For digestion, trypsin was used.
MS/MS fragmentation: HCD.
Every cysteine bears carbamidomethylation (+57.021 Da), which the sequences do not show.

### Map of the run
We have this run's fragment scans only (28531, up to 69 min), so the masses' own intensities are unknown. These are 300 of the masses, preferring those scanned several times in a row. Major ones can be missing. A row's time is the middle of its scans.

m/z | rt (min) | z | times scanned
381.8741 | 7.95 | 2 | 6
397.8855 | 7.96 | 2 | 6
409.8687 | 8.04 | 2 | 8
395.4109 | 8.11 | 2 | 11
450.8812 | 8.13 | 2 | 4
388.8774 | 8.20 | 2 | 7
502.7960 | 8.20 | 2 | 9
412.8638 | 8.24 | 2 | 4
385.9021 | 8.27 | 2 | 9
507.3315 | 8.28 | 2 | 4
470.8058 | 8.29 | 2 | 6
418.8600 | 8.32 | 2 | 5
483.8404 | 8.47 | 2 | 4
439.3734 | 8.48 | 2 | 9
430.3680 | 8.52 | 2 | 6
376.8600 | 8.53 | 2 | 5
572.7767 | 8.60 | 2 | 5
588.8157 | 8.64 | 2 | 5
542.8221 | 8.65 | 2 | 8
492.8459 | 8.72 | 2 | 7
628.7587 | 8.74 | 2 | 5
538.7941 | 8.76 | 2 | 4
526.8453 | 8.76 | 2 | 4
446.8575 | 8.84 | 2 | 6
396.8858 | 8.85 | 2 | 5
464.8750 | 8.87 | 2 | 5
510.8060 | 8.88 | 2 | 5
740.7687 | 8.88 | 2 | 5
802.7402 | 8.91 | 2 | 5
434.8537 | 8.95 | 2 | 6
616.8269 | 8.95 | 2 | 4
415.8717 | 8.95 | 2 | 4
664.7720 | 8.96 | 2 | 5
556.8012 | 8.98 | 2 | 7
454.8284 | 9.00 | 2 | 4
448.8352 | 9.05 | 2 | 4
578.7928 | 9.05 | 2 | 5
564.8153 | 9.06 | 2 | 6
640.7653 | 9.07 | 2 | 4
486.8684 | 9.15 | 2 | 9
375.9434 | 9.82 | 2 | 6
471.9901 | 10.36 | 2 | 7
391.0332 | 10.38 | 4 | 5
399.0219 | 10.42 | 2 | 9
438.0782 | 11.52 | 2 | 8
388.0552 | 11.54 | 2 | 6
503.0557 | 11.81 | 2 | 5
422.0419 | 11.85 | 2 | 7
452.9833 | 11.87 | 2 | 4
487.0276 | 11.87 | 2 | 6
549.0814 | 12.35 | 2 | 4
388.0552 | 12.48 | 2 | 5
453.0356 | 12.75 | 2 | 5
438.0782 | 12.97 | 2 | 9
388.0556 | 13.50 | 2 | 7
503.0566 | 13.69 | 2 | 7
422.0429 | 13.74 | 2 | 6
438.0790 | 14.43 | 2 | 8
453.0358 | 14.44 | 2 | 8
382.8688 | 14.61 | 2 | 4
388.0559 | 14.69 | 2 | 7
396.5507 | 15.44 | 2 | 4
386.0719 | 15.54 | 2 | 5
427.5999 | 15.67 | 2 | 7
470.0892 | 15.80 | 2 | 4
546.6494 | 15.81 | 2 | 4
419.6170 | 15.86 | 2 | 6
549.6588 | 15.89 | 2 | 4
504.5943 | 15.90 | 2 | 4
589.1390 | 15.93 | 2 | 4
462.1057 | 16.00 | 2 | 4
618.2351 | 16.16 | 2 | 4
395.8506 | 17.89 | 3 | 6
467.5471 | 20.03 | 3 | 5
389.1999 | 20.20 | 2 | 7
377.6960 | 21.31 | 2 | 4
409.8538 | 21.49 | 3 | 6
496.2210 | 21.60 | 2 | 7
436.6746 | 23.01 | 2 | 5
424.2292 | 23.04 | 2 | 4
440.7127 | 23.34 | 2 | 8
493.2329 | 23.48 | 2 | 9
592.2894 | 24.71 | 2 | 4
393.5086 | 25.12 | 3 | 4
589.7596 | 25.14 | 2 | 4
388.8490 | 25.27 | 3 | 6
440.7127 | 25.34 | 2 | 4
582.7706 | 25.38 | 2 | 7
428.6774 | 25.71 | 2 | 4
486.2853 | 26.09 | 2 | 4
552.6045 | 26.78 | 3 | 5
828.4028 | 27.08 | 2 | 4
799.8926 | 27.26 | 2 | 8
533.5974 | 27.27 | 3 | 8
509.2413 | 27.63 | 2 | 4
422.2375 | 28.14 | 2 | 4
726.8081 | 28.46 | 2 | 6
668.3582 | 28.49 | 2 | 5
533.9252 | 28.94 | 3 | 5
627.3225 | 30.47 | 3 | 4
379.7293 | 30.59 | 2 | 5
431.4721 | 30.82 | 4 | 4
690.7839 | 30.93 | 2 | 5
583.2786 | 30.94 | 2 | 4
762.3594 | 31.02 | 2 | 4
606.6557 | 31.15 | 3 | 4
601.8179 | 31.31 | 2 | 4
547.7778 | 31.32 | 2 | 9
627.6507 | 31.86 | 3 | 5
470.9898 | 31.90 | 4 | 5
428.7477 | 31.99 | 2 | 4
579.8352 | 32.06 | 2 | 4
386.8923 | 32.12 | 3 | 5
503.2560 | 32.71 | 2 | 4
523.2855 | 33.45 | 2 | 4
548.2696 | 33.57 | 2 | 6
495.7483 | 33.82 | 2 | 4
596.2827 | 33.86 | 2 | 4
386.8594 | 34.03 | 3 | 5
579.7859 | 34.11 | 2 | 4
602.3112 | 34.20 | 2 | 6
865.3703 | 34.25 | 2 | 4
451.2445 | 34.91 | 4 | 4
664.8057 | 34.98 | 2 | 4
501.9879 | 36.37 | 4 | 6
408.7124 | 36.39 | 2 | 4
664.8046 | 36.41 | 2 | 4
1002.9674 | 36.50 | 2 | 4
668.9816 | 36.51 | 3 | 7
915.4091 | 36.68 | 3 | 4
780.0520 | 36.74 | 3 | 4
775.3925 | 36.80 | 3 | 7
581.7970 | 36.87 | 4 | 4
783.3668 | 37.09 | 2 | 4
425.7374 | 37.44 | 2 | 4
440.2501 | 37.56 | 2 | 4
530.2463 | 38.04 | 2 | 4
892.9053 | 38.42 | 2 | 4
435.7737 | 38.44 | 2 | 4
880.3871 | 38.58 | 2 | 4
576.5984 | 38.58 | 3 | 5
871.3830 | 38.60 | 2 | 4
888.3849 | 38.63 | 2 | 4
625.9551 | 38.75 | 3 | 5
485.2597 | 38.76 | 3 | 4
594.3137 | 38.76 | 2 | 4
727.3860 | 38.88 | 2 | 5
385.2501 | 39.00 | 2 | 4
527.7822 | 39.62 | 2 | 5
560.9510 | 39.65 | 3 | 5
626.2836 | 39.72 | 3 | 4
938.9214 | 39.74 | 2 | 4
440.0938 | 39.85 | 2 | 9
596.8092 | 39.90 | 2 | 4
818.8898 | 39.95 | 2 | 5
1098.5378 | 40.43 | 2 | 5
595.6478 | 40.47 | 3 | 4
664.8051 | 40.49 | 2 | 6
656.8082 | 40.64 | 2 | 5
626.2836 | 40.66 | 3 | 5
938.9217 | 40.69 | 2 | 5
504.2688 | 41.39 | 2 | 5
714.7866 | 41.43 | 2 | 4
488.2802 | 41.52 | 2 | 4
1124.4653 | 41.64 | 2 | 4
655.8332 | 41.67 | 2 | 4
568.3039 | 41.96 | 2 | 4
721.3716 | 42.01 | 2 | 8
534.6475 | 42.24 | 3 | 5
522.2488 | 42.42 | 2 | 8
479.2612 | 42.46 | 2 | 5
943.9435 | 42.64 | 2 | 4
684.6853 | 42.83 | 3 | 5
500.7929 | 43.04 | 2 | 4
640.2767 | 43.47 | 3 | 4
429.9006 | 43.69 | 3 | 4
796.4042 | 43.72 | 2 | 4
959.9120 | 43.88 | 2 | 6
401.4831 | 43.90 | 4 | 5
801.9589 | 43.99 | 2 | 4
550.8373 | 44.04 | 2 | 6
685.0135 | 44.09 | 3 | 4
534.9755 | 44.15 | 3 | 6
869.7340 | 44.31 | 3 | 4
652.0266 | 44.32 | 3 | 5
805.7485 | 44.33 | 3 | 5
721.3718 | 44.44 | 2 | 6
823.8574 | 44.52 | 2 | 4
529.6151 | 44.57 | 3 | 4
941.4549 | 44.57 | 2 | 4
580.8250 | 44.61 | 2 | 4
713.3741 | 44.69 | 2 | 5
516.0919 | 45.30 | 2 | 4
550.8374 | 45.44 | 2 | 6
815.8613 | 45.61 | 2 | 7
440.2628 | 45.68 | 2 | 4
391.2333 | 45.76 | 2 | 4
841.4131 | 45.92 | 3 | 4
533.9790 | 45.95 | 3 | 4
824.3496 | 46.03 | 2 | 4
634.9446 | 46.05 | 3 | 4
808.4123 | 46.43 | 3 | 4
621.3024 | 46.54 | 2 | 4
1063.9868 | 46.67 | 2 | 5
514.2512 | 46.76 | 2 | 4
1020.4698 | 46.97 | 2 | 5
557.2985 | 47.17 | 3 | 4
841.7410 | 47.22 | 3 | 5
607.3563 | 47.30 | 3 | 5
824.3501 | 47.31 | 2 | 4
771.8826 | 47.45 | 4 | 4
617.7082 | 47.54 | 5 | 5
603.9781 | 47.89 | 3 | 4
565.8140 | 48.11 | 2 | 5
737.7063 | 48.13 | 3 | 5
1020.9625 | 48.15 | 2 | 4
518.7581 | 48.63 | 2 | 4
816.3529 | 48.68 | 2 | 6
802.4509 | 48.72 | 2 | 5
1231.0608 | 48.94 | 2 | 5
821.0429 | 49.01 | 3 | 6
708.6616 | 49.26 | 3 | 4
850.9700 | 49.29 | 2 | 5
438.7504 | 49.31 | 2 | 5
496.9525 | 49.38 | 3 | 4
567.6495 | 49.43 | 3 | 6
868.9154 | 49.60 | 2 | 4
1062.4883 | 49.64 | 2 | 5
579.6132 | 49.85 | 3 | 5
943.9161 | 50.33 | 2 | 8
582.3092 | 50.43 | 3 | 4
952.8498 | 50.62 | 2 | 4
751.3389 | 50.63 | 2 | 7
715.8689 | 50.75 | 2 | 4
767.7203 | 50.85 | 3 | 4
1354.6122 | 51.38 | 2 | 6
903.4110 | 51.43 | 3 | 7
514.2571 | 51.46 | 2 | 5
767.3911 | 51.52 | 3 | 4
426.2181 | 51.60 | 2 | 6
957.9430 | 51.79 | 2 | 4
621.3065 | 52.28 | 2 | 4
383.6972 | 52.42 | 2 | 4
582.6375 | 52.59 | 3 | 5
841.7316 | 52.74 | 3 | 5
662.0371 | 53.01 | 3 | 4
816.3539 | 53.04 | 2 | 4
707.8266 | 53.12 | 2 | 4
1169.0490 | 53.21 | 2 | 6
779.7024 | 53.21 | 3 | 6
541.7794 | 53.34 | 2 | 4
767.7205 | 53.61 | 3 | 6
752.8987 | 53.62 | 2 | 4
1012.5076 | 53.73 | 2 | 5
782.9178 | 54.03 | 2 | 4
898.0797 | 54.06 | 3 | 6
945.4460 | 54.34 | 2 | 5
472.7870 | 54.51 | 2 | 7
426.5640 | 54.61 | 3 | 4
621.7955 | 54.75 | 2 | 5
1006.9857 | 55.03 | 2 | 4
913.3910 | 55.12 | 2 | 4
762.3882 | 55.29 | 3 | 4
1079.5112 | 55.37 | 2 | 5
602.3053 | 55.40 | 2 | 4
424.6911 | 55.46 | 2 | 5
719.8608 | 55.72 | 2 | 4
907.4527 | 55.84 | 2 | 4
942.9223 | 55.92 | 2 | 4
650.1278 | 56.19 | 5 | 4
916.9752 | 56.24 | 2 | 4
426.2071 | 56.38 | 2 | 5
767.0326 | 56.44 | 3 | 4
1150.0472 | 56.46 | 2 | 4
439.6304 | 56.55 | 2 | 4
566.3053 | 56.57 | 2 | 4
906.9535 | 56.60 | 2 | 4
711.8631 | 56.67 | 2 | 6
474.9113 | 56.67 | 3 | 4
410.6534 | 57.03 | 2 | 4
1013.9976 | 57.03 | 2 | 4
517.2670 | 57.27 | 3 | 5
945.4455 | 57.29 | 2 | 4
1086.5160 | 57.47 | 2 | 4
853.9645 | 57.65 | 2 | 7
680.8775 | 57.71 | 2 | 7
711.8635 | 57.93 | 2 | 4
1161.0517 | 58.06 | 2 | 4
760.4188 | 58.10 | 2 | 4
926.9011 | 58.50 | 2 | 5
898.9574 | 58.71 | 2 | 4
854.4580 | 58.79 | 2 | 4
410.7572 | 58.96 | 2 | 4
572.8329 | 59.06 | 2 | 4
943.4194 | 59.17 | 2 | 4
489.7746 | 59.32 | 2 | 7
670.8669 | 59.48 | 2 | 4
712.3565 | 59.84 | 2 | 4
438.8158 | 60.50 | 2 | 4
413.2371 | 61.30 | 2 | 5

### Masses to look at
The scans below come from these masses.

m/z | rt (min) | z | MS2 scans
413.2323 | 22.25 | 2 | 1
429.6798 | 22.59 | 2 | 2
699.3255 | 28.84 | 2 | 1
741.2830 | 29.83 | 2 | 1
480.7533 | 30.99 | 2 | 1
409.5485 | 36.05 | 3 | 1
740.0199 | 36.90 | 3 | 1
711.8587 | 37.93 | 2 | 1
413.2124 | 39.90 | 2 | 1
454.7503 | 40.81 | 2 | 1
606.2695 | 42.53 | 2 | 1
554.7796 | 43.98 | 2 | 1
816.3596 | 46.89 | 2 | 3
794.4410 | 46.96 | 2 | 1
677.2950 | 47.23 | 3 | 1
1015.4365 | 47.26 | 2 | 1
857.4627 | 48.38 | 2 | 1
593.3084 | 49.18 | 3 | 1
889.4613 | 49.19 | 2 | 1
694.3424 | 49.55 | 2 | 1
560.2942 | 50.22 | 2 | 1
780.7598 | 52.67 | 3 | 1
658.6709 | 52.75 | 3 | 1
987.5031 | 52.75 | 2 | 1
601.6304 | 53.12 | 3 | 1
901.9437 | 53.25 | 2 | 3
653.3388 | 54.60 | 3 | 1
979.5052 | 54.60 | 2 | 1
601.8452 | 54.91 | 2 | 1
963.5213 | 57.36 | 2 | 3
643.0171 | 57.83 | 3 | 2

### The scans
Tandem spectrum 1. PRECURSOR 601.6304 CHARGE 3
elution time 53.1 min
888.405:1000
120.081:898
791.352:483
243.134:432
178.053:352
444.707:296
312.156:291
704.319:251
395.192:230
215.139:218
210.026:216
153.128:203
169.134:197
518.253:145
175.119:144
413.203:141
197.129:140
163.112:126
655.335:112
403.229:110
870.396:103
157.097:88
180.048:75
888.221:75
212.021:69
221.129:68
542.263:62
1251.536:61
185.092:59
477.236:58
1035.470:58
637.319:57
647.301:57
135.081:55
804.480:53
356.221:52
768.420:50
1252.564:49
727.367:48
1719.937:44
What each peak is:
175.119: y1+ +R
403.229: y3+ +VE
518.253: y4+ +D
647.301: y5+ +E
704.319: y6+ +G
791.352: y7+ +S
888.405: y8+ +P
444.707: y8++
1035.470: y9+ +F
1251.536: y11+ +DT
243.134: b2+ +LE
356.221: b3+ +I
768.420: b7+
870.396: y8-H2O+
215.139: a2+
157.097: internal-PS-CO
169.134: internal-PV-CO
185.092: internal-PS
197.129: internal-PV
312.156: internal-PVD
413.203: internal-PVDT
120.081: F immonium
Best match: LEIPVDTFPSGEDVER [0.99]

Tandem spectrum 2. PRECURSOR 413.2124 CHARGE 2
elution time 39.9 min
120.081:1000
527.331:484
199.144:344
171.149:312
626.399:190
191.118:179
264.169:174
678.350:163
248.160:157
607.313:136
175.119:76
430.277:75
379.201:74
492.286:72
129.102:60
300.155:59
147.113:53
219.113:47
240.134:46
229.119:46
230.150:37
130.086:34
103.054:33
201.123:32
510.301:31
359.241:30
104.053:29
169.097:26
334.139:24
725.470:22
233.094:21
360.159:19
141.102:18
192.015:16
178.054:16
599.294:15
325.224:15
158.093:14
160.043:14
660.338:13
What each peak is:
147.113: y1+ +K
248.160: y2+ +T
379.201: y3+ +M
492.286: y4+ +L
607.313: y5+ +D
678.350: y6+ +A
219.113: b2+ +FA
334.139: b3+ +D
129.102: y1-H2O+
130.086: y1-NH3+
230.150: y2-H2O+
660.338: y6-H2O+
191.118: a2+
201.123: internal-DL-CO
229.119: internal-DL
233.094: internal-MT
300.155: internal-ADL
360.159: internal-DLM
104.053: M immonium
120.081: F immonium
Best match: FADLMTK [0.99]

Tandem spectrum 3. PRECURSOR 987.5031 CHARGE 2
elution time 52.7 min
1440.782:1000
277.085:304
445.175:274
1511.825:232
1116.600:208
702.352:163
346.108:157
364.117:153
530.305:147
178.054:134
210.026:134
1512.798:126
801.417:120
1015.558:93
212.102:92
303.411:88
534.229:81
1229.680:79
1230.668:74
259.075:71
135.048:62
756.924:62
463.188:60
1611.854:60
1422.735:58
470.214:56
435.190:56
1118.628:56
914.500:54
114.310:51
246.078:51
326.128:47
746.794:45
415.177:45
What each peak is:
530.305: y5+
702.352: y7+ +GD
801.417: y8+ +V
914.500: y9+ +L
1015.558: y10+ +T
1116.600: y11+ +T
1229.680: y12+ +L
1440.782: y14+ +PN
1511.825: y15+ +A
277.085: b2+ +M[Oxidation]E
364.117: b3+ +S
463.188: b4+ +V
534.229: b5+ +A
259.075: b2-H2O+
346.108: b3-H2O+
445.175: b4-H2O+
435.190: a4+
212.102: internal-PN
Best match: M[Oxidation]ESVAPNLTTLVGDQVGAR [0.99]

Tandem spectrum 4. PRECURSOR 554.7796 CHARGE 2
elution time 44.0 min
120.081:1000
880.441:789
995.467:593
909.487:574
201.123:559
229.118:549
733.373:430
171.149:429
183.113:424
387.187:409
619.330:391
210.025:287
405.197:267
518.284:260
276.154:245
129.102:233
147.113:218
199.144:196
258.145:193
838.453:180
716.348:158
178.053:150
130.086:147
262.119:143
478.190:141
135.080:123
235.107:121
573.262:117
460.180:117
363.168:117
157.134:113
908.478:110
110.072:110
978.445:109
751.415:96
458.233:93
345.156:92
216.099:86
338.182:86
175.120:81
What each peak is:
147.113: y1+ +K
276.154: y2+ +E
405.197: y3+ +E
518.284: y4+ +I
619.330: y5+ +T
733.373: y6+ +N
880.441: y7+ +F
995.467: y8+ +D
229.118: b2+ +LD
129.102: y1-H2O+
130.086: y1-NH3+
258.145: y2-H2O+
387.187: y3-H2O+
716.348: y6-NH3+
978.445: y8-NH3+
573.262: b5-H2O+
201.123: a2+
216.099: internal-NT
262.119: internal-FN
345.156: internal-FNT-H2O
363.168: internal-FNT
478.190: internal-DFNT
120.081: F immonium
Best match: LDFNTIEEK [0.99]

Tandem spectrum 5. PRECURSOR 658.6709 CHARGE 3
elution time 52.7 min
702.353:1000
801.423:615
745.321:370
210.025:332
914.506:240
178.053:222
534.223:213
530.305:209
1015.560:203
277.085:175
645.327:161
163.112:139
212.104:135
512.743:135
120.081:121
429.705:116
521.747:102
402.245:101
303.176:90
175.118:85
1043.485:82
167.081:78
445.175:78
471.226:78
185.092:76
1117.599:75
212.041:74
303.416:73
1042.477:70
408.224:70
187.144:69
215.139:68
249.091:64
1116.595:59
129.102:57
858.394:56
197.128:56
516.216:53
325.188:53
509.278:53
The same neutral mass as scan 3, in a different charge state and at about the same time. Recurring here: scan 3's b2+, b5+, y5+, y7+, y8+, y9+, y10+ and y11+.
What each peak is:
175.118: y1+ +R
303.176: y3+ +GA
402.245: y4+ +V
530.305: y5+ +Q
645.327: y6+ +D
702.353: y7+ +G
801.423: y8+ +V
914.506: y9+ +L
1015.560: y10+ +T
1116.595: y11+ +T
277.085: b2+ +M[Oxidation]E
534.223: b5+ +SVA
745.321: b7+ +PN
858.394: b8+ +L
445.175: b4-H2O+
516.216: b5-H2O+
1042.477: b10-H2O+
1043.485: b10-NH3+
249.091: a2+
187.144: internal-LT-CO
197.128: internal-LT-H2O
212.104: internal-PN
215.139: internal-LT
325.188: internal-PNL
1117.599: y11+ M+1
Best match: M[Oxidation]ESVAPNLTTLVGDQVGAR [0.99]

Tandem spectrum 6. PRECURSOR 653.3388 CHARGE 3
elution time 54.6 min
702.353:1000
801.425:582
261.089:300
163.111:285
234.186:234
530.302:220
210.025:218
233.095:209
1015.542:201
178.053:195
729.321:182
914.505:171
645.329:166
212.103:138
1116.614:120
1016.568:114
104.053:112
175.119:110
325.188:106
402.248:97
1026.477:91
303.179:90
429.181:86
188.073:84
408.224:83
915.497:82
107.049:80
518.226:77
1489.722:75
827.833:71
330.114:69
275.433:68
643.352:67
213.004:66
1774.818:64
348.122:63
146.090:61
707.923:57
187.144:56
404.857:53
Relative to scan 5, this peptide measures about 16.00 Da lighter. The peaks in common include scan 5's y4+, y5+, y6+, y7+, y8+, y9+, y10+ and y11+. Moved by the same mass: scan 5's b2+ to 261.089, b5+ to 518.226, b7+ to 729.321.
What each peak is:
175.119: y1+ +R
303.179: y3+ +GA
402.248: y4+ +V
530.302: y5+ +Q
645.329: y6+ +D
702.353: y7+ +G
801.425: y8+ +V
914.505: y9+ +L
1015.542: y10+ +T
1116.614: y11+ +T
261.089: b2+ +ME
348.122: b3+ +S
518.226: b5+ +VA
729.321: b7+ +PN
330.114: b3-H2O+
429.181: b4-H2O+
1026.477: b10-H2O+
233.095: a2+
212.103: internal-PN
325.188: internal-PNL
104.053: M immonium
Best match: MESVAPNLTTLVGDQVGAR [0.99]

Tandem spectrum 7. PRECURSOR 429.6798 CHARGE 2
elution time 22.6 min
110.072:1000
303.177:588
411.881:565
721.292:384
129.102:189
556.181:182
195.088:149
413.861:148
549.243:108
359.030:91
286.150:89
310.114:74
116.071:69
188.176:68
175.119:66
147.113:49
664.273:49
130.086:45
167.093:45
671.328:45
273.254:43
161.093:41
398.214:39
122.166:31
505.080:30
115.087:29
What each peak is:
175.119: y1+ +R
303.177: y2+ +Q
549.243: y4+ +MD
664.273: y5+ +D
721.292: y6+ +G
195.088: b2+ +HG
310.114: b3+ +D
556.181: b5+ +MD
286.150: y2-NH3+
167.093: a2+
110.072: H immonium
Best match: HGDMDQR [0.98]

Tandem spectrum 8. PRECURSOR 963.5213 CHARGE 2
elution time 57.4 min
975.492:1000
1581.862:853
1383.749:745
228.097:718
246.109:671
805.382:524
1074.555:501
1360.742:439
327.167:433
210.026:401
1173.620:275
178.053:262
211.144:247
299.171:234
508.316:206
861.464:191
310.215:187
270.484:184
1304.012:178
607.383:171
What each peak is:
805.382: y8+
975.492: y10+ +GL
1074.555: y11+ +V
1173.620: y12+ +V
1383.749: y14+ +PL
1581.862: y16+ +PT
246.109: b3+ +SGT
228.097: b3-H2O+
327.167: b4-H2O+
211.144: internal-PL
299.171: internal-GLGA
Best match: SGTVPTPLVVGLGAACDIAK [0.90]

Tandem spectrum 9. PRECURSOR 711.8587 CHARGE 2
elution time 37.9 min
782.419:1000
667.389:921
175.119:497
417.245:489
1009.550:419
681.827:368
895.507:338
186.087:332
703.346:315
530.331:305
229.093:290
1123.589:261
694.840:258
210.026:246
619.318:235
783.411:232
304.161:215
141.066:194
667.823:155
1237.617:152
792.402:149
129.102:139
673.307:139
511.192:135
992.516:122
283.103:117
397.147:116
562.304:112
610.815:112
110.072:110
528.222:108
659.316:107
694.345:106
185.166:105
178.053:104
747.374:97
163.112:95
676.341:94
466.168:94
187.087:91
What each peak is:
175.119: y1+ +R
304.161: y2+ +E
417.245: y3+ +L
530.331: y4+ +L
667.389: y5+ +H
782.419: y6+ +D
895.507: y7+ +I
1009.550: y8+ +N
1123.589: y9+ +N
562.304: y9++
1237.617: y10+ +N
619.318: y10++
676.341: y11++ +N
186.087: b2+ +AN
528.222: b5+ +NNN
992.516: y8-NH3+
610.815: y10-NH3++
667.823: y11-NH3++
283.103: b3-NH3+
397.147: b4-NH3+
511.192: b5-NH3+
703.346: precursor-NH3++
229.093: internal-NN
110.072: H immonium
Best match: ANNNNIDHLLER [0.99]

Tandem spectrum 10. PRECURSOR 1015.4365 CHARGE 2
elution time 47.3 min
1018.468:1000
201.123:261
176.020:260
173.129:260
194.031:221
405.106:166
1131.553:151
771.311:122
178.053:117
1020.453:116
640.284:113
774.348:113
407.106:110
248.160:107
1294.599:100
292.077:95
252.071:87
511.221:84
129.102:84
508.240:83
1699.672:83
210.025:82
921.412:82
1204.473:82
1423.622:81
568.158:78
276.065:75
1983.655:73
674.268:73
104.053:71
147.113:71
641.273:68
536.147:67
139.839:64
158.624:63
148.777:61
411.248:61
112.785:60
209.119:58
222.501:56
What each peak is:
147.113: y1+ +K
248.160: y2+ +T
508.240: y4+ +EM
774.348: y6+ +HE
921.412: y7+ +F
1018.468: y8+ +P
1131.553: y9+ +I
1294.599: y10+ +Y
201.123: b2+ +TV
129.102: y1-H2O+
173.129: a2+
276.065: internal-CD
292.077: internal-MC
405.106: internal-CDE
407.106: internal-MCD
536.147: internal-MCDE
771.311: internal-PFHEEM
104.053: M immonium
Best match: TVMCDEYIPFHEEMTK [0.99]

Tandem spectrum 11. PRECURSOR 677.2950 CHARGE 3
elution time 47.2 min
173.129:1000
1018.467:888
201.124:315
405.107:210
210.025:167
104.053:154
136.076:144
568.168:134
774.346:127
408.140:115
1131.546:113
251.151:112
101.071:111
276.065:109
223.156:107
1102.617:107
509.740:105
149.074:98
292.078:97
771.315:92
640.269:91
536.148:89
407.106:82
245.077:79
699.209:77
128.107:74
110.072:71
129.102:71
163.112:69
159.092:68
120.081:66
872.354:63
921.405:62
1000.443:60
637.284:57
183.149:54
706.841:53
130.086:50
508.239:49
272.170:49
The same neutral mass as scan 10, in a different charge state and at about the same time. Shared peaks include that scan's b2+, y4+, y6+, y7+, y8+ and y9+.
What each peak is:
508.239: y4+
637.284: y5+ +E
774.346: y6+ +H
921.405: y7+ +F
1018.467: y8+ +P
509.740: y8++
1131.546: y9+ +I
201.124: b2+ +TV
129.102: y1-H2O+
130.086: y1-NH3+
1000.443: y8-H2O+
173.129: a2+
245.077: internal-DE
276.065: internal-CD
292.078: internal-MC
405.107: internal-CDE
407.106: internal-MCD
408.140: internal-DEY
536.148: internal-MCDE
568.168: internal-CDEY
640.269: internal-PFHEE
771.315: internal-PFHEEM
104.053: M immonium
110.072: H immonium
120.081: F immonium
136.076: Y immonium
Best match: TVMCDEYIPFHEEMTK [0.90]

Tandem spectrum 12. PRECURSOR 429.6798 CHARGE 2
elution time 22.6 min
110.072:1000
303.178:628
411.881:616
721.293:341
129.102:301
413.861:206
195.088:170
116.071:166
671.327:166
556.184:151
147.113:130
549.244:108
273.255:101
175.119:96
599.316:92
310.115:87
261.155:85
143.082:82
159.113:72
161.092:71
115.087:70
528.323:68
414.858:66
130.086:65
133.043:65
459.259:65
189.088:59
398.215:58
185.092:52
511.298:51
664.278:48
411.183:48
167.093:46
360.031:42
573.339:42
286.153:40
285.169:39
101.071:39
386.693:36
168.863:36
The same precursor as scan 7 and at about the same time. The peaks in common include scan 7's b2+, b3+, b5+, y1+, y2+, y4+, y5+ and y6+.
What each peak is:
175.119: y1+ +R
303.178: y2+ +Q
549.244: y4+ +MD
664.278: y5+ +D
721.293: y6+ +G
195.088: b2+ +HG
310.115: b3+ +D
556.184: b5+ +MD
285.169: y2-H2O+
286.153: y2-NH3+
167.093: a2+
101.071: Q immonium
110.072: H immonium
Best match: HGDMDQR [0.95]

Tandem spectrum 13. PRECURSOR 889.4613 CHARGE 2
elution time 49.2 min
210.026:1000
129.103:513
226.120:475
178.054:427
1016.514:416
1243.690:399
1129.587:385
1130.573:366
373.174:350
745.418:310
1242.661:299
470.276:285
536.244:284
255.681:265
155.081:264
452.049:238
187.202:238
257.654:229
What each peak is:
1016.514: y9+
1129.587: y10+ +L
1242.661: y11+ +L
373.174: b4+
536.244: b5+ +Y
129.103: y1-H2O+
155.081: b2-H2O+
226.120: b3-H2O+
Best match: ATAEYLLTHEFIGNAK [0.90]

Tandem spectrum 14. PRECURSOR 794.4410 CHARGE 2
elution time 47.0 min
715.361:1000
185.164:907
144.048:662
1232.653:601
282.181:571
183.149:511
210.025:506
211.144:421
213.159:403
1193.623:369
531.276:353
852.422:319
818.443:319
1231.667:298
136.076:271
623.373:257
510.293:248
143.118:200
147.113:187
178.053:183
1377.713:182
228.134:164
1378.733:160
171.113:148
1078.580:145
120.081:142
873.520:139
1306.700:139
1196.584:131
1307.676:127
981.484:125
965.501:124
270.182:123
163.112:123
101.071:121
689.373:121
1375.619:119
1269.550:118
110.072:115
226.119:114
What each peak is:
147.113: y1+ +K
531.276: y5+
715.361: y7+ +PS
852.422: y8+ +H
965.501: y9+ +L
1078.580: y10+ +L
1193.623: y11+ +D
1306.700: y12+ +I
689.373: y13++ +A
211.144: b2+ +PL
282.181: b3+ +A
510.293: b5+ +ID
623.373: b6+ +L
873.520: b8+ +LH
183.149: a2+
110.072: H immonium
Best match: PLAIDLLHPSPASEK [0.99]

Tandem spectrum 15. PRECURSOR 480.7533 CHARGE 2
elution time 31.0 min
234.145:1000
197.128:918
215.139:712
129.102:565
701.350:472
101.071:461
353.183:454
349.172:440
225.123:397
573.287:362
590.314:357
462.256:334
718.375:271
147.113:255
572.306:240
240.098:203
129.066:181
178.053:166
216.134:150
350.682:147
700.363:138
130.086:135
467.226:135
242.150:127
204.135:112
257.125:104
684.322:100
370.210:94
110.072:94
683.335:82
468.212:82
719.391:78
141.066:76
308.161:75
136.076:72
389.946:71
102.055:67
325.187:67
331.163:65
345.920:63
What each peak is:
147.113: y1+ +K
234.145: y2+ +S
349.172: y3+ +D
462.256: y4+ +L
590.314: y5+ +Q
718.375: y6+ +Q
129.102: y1-H2O+
130.086: y1-NH3+
216.134: y2-H2O+
331.163: y3-H2O+
572.306: y5-H2O+
573.287: y5-NH3+
700.363: y6-H2O+
701.350: y6-NH3+
350.682: y6-H2O++
225.123: b2-H2O+
353.183: b3-H2O+
102.055: a1+
215.139: a2+
242.150: internal-LQ
257.125: internal-QQ
370.210: internal-LQQ
101.071: Q immonium
Best match: ELQQLDSK [0.99]

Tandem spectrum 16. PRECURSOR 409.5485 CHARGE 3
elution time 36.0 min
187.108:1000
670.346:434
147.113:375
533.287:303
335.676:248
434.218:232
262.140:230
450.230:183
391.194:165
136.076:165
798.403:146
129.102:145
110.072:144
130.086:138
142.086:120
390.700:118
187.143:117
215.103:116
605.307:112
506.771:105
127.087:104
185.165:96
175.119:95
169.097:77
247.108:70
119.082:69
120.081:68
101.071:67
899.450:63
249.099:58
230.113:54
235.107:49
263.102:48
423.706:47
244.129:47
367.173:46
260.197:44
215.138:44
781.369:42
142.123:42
What each peak is:
175.119: y1+ +R
434.218: y3+ +CV
533.287: y4+ +V
670.346: y5+ +H
335.676: y5++
798.403: y6+ +Q
899.450: y7+ +T
450.230: y7++
506.771: y8++ +I
215.103: b2+ +DV
391.194: y6-NH3++
187.108: a2+
187.143: internal-IT-CO
215.138: internal-IT
230.113: internal-TQ
367.173: internal-TQH
101.071: Q immonium
110.072: H immonium
Best match: DVITQHVCVR [0.99]

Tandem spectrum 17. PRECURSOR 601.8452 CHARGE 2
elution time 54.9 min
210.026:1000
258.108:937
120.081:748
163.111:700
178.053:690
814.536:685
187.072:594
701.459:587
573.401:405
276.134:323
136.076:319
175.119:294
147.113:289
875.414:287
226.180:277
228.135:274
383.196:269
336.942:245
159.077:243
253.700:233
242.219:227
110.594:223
What each peak is:
147.113: y1+ +K
573.401: y5+
701.459: y6+ +Q
814.536: y7+ +L
187.072: b2+ +AD
258.108: b3+ +A
159.077: a2+
Best match: ADAMLQSILLK [0.99]

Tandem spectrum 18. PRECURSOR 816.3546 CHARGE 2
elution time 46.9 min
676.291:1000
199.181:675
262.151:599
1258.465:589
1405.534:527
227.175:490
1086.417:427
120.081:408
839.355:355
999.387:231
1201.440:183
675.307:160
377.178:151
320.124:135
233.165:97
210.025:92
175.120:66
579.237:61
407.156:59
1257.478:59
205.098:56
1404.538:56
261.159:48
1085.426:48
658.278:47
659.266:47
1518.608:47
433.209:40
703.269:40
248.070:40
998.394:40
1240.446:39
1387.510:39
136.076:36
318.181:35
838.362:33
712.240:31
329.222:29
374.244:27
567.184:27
What each peak is: none
Best match: no confident match
A peptide near this m/z would explain some peaks: ILFGDSCYPSNDSR (2+), giving y1+ 175.120, b2+ 227.175, y2+ 262.151, b3+ 374.244, y3+ 377.178, y6+ 675.307, y8+ 998.394, y9+ 1085.426, y11+ 1257.478

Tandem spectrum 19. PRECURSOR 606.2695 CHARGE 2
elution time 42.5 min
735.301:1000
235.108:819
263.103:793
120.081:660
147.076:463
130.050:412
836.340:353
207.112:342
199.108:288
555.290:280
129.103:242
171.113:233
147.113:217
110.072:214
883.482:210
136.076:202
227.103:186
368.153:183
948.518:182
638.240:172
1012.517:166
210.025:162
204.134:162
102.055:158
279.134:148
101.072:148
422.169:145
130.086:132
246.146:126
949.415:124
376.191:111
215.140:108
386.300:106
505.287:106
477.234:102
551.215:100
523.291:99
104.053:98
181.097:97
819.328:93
What each peak is:
147.113: y1+ +K
422.169: y3+ +CD
551.215: y4+ +E
638.240: y5+ +S
735.301: y6+ +P
368.153: y6++
836.340: y7+ +T
949.415: y8+ +L
263.103: b2+ +DF
376.191: b3+ +L
477.234: b4+ +T
129.103: y1-H2O+
130.086: y1-NH3+
819.328: y7-NH3+
235.108: a2+
171.113: internal-TP-CO
181.097: internal-TP-H2O
199.108: internal-TP
215.140: internal-LT
102.055: E immonium
120.081: F immonium
Best match: DFLTPSECDK [0.90]

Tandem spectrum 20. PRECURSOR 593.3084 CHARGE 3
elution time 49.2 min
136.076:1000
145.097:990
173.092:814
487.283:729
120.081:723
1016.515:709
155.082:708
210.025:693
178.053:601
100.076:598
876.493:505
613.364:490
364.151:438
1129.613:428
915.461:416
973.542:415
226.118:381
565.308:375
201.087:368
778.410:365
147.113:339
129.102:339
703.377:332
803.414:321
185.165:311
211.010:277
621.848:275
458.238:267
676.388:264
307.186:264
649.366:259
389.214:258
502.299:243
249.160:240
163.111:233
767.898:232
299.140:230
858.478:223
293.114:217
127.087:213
What each peak is:
147.113: y1+ +K
389.214: y4+ +GNA
502.299: y5+ +I
649.366: y6+ +F
778.410: y7+ +E
915.461: y8+ +H
458.238: y8++
1016.515: y9+ +T
565.308: y10++ +L
621.848: y11++ +L
703.377: y12++ +Y
767.898: y13++ +E
803.414: y14++ +A
173.092: b2+ +AT
129.102: y1-H2O+
155.082: b2-H2O+
226.118: b3-H2O+
145.097: a2+
201.087: internal-AE
293.114: internal-EY
364.151: internal-AEY
120.081: F immonium
136.076: Y immonium
Best match: ATAEYLLTHEFIGNAK [0.99]

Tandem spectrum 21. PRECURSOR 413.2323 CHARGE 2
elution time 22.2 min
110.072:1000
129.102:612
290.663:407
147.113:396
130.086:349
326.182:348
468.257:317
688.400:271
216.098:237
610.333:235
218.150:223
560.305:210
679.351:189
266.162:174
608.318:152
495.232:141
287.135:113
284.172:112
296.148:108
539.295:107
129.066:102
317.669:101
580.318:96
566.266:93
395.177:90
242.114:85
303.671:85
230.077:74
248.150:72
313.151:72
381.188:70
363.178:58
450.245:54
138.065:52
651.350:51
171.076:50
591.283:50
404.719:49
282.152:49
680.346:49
What each peak is:
147.113: y1+ +K
218.150: y2+ +A
560.305: y5+ +DNI
688.400: y6+ +K
266.162: b2+ +HK
381.188: b3+ +D
495.232: b4+ +N
608.318: b5+ +I
679.351: b6+ +A
129.102: y1-H2O+
130.086: y1-NH3+
248.150: b2-H2O+
363.178: b3-H2O+
591.283: b5-NH3+
296.148: b5-NH3++
580.318: a5+
404.719: precursor-NH3++
230.077: internal-DN
110.072: H immonium
Best match: HKDNIAK [0.90]

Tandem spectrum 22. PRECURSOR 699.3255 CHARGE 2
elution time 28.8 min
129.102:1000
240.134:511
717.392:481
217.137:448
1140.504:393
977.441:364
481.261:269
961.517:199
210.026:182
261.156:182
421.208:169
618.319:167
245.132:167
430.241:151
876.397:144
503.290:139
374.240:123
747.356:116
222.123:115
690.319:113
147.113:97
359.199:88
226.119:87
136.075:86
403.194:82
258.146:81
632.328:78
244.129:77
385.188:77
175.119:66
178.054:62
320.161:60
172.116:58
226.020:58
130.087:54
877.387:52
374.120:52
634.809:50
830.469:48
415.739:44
What each peak is:
147.113: y1+ +K
261.156: y2+ +N
374.240: y3+ +L
503.290: y4+ +E
632.328: y5+ +E
747.356: y6+ +D
876.397: y7+ +E
977.441: y8+ +T
1140.504: y9+ +Y
634.809: y10++ +K
258.146: b2+ +EK
421.208: b3+ +Y
129.102: y1-H2O+
130.087: y1-NH3+
244.129: y2-NH3+
240.134: b2-H2O+
403.194: b3-H2O+
690.319: precursor-H2O++
374.120: internal-EDE
136.075: Y immonium
Best match: EKYTEDEELNK [0.99]

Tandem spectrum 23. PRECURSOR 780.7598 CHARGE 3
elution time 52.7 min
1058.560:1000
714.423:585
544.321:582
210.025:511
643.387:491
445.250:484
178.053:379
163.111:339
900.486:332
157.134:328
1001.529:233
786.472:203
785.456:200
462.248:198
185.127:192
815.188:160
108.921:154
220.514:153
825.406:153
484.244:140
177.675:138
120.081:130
What each peak is:
445.250: y4+
544.321: y5+ +V
643.387: y6+ +V
714.423: y7+ +A
785.456: y8+ +A
900.486: y9+ +D
1001.529: y10+ +T
1058.560: y11+ +G
185.127: b2+ +AI
825.406: b9-H2O+
157.134: a2+
Best match: AIN[Deamidated]QGGLTSVALRGTDAAVVAAQR [0.75]; else AINQ[Deamidated]GGLTSVALRGTDAAVVAAQR [0.15]

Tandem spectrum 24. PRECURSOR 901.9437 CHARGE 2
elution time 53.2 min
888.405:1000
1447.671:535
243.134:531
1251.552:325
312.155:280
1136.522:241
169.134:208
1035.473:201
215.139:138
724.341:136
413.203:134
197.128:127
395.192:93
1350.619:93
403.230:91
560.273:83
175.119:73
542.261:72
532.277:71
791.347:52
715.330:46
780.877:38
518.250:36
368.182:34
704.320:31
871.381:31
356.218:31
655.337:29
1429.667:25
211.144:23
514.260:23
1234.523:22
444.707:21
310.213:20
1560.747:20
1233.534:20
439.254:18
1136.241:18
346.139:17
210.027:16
The same neutral mass as scan 1, in a different charge state and at about the same time. Shared peaks include that scan's y1+, y3+, y6+, y7+, y8+, y8++, y9+ and y11+.
What each peak is:
175.119: y1+ +R
403.230: y3+ +VE
704.320: y6+ +GED
791.347: y7+ +S
888.405: y8+ +P
444.707: y8++
1035.473: y9+ +F
1136.522: y10+ +T
1251.552: y11+ +D
1350.619: y12+ +V
1447.671: y13+ +P
724.341: y13++
1560.747: y14+ +I
780.877: y14++
243.134: b2+ +LE
356.218: b3+ +I
871.381: y8-NH3+
1233.534: y11-H2O+
1234.523: y11-NH3+
1429.667: y13-H2O+
715.330: y13-H2O++
215.139: a2+
169.134: internal-PV-CO
197.128: internal-PV
211.144: internal-IP
310.213: internal-IPV
312.155: internal-PVD
413.203: internal-PVDT
439.254: internal-EIPV
560.273: internal-PVDTF
Best match: LEIPVDTFPSGEDVER [0.99]

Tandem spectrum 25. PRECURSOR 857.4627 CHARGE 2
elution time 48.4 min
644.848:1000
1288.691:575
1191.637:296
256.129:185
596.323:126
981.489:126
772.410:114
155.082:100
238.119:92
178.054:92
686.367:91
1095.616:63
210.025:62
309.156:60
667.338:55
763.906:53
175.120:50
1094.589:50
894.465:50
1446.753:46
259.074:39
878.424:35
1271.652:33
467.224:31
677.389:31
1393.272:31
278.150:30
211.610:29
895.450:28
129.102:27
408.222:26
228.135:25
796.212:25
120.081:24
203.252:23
What each peak is:
175.120: y1+ +R
467.224: y3+ +YE
667.338: y5+ +TV
894.465: y7+ +NI
981.489: y8+ +S
1094.589: y9+ +L
1191.637: y10+ +P
596.323: y10++
1288.691: y11+ +P
644.848: y11++
1446.753: y13+ +GT
772.410: y14++ +P
1271.652: y11-NH3+
686.367: y12-H2O++
763.906: y14-NH3++
408.222: b5-H2O+
155.082: internal-PG
228.135: internal-NI
238.119: internal-PGT-H2O
256.129: internal-PGT
Best match: VAPGTPPLSNITVYER [0.99]

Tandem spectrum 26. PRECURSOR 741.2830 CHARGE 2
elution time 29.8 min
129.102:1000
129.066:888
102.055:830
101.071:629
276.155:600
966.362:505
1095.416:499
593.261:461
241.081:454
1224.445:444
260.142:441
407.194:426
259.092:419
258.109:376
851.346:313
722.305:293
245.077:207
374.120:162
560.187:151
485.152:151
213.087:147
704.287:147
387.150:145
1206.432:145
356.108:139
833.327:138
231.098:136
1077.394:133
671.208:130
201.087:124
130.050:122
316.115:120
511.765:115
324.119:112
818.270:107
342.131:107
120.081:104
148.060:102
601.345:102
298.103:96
What each peak is:
148.060: y1+ +E
276.155: y2+ +K
407.194: y3+ +M
593.261: y5+ +GE
722.305: y6+ +E
851.346: y7+ +E
966.362: y8+ +D
1095.416: y9+ +E
1224.445: y10+ +E
129.066: b2+ +GA
258.109: b3+ +E
387.150: b4+ +E
130.050: y1-H2O+
704.287: y6-H2O+
833.327: y7-H2O+
1077.394: y9-H2O+
101.071: a2+
201.087: internal-AE
231.098: internal-EE-CO
241.081: internal-EE-H2O
245.077: internal-ED
259.092: internal-EE
260.142: internal-MK
298.103: internal-EEG-H2O
316.115: internal-EEG
356.108: internal-EED-H2O
374.120: internal-EED
102.055: E immonium
Best match: GAEEEDEEGEMKE [0.99]

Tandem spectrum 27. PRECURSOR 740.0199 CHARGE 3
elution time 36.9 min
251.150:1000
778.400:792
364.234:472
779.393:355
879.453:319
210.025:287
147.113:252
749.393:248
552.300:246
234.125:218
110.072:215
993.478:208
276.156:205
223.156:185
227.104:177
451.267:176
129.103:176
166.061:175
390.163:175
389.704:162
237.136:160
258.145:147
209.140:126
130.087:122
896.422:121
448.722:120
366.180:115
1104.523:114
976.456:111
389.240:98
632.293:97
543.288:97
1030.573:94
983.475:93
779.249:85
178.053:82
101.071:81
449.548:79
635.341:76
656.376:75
What each peak is:
147.113: y1+ +K
276.156: y2+ +E
389.240: y3+ +L
552.300: y4+ +Y
778.400: y6+ +PE
389.704: y6++
879.453: y7+ +T
993.478: y8+ +N
251.150: b2+ +LH
364.234: b3+ +I
451.267: b4+ +S
749.393: b7+ +PSN
896.422: b8+ +M[Oxidation]
448.722: b8++
983.475: b9+ +S
129.103: y1-H2O+
130.087: y1-NH3+
258.145: y2-H2O+
976.456: y8-NH3+
1104.523: y9-NH3+
223.156: a2+
227.104: internal-PE
390.163: internal-PEY
632.293: internal-PEYLE
101.071: Q immonium
110.072: H immonium
Best match: LHISPSNM[Oxidation]SNQNTPEYLEK [0.99]

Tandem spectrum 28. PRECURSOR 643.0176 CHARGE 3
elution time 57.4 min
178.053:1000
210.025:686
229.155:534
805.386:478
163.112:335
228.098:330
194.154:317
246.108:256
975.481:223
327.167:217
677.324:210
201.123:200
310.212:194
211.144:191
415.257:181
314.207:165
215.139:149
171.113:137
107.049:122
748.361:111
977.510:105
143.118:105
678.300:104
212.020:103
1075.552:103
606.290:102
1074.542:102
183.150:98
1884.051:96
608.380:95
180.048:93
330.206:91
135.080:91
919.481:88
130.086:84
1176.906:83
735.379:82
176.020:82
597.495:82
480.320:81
What each peak is:
606.290: y5+
677.324: y6+ +A
748.361: y7+ +A
805.386: y8+ +G
975.481: y10+ +GL
1074.542: y11+ +V
246.108: b3+ +SGT
130.086: y1-NH3+
201.123: y2-NH3+
314.207: y3-NH3+
228.098: b3-H2O+
327.167: b4-H2O+
310.212: internal-PLV
1075.552: y11+ M+1
Best match: SGTVPTPLVVGLGAACDIAK with an M+1 precursor [0.90]

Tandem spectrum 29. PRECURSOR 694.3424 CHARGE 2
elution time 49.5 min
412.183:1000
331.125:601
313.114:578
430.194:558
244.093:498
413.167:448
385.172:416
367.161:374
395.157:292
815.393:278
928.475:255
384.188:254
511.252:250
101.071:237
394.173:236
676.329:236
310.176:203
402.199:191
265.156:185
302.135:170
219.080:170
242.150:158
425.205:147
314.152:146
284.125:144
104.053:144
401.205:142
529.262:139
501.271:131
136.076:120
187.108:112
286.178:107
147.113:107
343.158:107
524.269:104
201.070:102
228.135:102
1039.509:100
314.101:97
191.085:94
What each peak is:
147.113: y1+ +K
310.176: y2+ +Y
425.205: y3+ +D
524.269: y4+ +V
815.393: y6+ +YQ
928.475: y7+ +L
219.080: b2+ +MS
1039.509: y8-NH3+
201.070: b2-H2O+
314.152: b3-H2O+
191.085: a2+
343.158: internal-QVD
101.071: Q immonium
104.053: M immonium
136.076: Y immonium
Best match: MSLQLYQVDYK [0.90]

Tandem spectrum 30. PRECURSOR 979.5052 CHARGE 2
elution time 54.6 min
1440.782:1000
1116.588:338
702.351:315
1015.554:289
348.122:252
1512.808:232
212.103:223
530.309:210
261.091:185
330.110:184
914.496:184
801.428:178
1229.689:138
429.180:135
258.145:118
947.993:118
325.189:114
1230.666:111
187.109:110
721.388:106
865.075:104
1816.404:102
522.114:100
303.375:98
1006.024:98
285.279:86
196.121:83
The same neutral mass as scan 6, in a different charge state and at about the same time. Shared peaks include that scan's b2+, b3+, y5+, y7+, y8+, y9+ and y10+.
What each peak is:
530.309: y5+
702.351: y7+ +GD
801.428: y8+ +V
914.496: y9+ +L
1015.554: y10+ +T
1116.588: y11+ +T
1229.689: y12+ +L
1440.782: y14+ +PN
261.091: b2+ +ME
348.122: b3+ +S
330.110: b3-H2O+
429.180: b4-H2O+
187.109: internal-SV
212.103: internal-PN
258.145: internal-SVA
325.189: internal-PNL
Best match: MESVAPNLTTLVGDQVGAR [0.99]

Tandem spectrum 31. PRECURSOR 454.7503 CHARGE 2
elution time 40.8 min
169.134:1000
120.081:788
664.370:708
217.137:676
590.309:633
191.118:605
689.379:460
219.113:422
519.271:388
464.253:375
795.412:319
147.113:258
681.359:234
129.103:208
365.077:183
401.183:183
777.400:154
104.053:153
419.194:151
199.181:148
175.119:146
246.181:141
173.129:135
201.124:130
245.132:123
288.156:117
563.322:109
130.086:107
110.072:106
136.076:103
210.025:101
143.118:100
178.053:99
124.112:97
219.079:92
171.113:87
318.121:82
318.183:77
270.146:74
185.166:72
What each peak is:
147.113: y1+ +K
246.181: y2+ +V
464.253: y4+ +SM
563.322: y5+ +V
664.370: y6+ +T
795.412: y7+ +M
245.132: b2+ +LM
129.103: y1-H2O+
130.086: y1-NH3+
777.400: y7-H2O+
217.137: a2+
318.183: a3+
270.146: internal-TVS-H2O
288.156: internal-TVS
419.194: internal-MTVS
104.053: M immonium
Best match: LMTVSMVK [0.99]

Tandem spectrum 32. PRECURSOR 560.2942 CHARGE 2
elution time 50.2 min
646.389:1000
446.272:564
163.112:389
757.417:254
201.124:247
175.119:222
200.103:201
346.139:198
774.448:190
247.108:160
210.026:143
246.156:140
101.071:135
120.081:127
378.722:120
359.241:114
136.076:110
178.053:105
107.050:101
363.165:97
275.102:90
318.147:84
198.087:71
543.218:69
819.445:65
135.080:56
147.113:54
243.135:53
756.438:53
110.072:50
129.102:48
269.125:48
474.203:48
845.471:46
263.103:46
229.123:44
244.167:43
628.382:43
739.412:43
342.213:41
What each peak is:
175.119: y1+ +R
246.156: y2+ +A
359.241: y3+ +L
446.272: y4+ +S
646.389: y6+ +SL
774.448: y7+ +Q
275.102: b2+ +[Gln->pyro-Glu]-QY
346.139: b3+ +A
474.203: b4+ +Q
342.213: y3-NH3+
628.382: y6-H2O+
756.438: y7-H2O+
757.417: y7-NH3+
378.722: y7-H2O++
543.218: b5-H2O+
247.108: a2+
318.147: a3+
200.103: internal-AQ
201.124: internal-SL
363.165: internal-YAQ
101.071: Q immonium
136.076: Y immonium
Best match: [Gln->pyro-Glu]-QYAQSLSLAR [0.99]

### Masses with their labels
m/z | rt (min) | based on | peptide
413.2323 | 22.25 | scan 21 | HKDNIAK
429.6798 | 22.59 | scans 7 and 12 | HGDMDQR
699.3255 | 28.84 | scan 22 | EKYTEDEELNK
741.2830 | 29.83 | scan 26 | GAEEEDEEGEMKE
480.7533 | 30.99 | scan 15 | ELQQLDSK
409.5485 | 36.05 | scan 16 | DVITQHVCVR
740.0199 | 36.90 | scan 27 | LHISPSNM[Oxidation]SNQNTPEYLEK
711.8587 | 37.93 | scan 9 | ANNNNIDHLLER
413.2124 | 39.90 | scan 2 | FADLMTK
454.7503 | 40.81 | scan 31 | LMTVSMVK
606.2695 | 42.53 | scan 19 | DFLTPSECDK
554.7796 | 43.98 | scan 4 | LDFNTIEEK
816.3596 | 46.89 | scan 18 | unknown
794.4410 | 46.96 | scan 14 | PLAIDLLHPSPASEK
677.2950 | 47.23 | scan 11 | TVMCDEYIPFHEEMTK
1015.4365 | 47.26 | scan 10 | TVMCDEYIPFHEEMTK
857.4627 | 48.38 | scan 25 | VAPGTPPLSNITVYER
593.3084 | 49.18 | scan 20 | ATAEYLLTHEFIGNAK
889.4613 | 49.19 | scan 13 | ATAEYLLTHEFIGNAK
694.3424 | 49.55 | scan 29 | MSLQLYQVDYK
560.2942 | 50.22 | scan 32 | [Gln->pyro-Glu]-QYAQSLSLAR
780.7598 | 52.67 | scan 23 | AIN[Deamidated]QGGLTSVALRGTDAAVVAAQR (uncertain)
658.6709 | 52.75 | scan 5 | M[Oxidation]ESVAPNLTTLVGDQVGAR
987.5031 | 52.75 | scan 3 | M[Oxidation]ESVAPNLTTLVGDQVGAR
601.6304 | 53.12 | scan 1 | LEIPVDTFPSGEDVER
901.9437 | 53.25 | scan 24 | LEIPVDTFPSGEDVER
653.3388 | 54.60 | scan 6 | MESVAPNLTTLVGDQVGAR
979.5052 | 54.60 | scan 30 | MESVAPNLTTLVGDQVGAR
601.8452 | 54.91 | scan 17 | ADAMLQSILLK
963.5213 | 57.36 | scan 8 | SGTVPTPLVVGLGAACDIAK
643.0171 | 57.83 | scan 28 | SGTVPTPLVVGLGAACDIAK with an M+1 precursor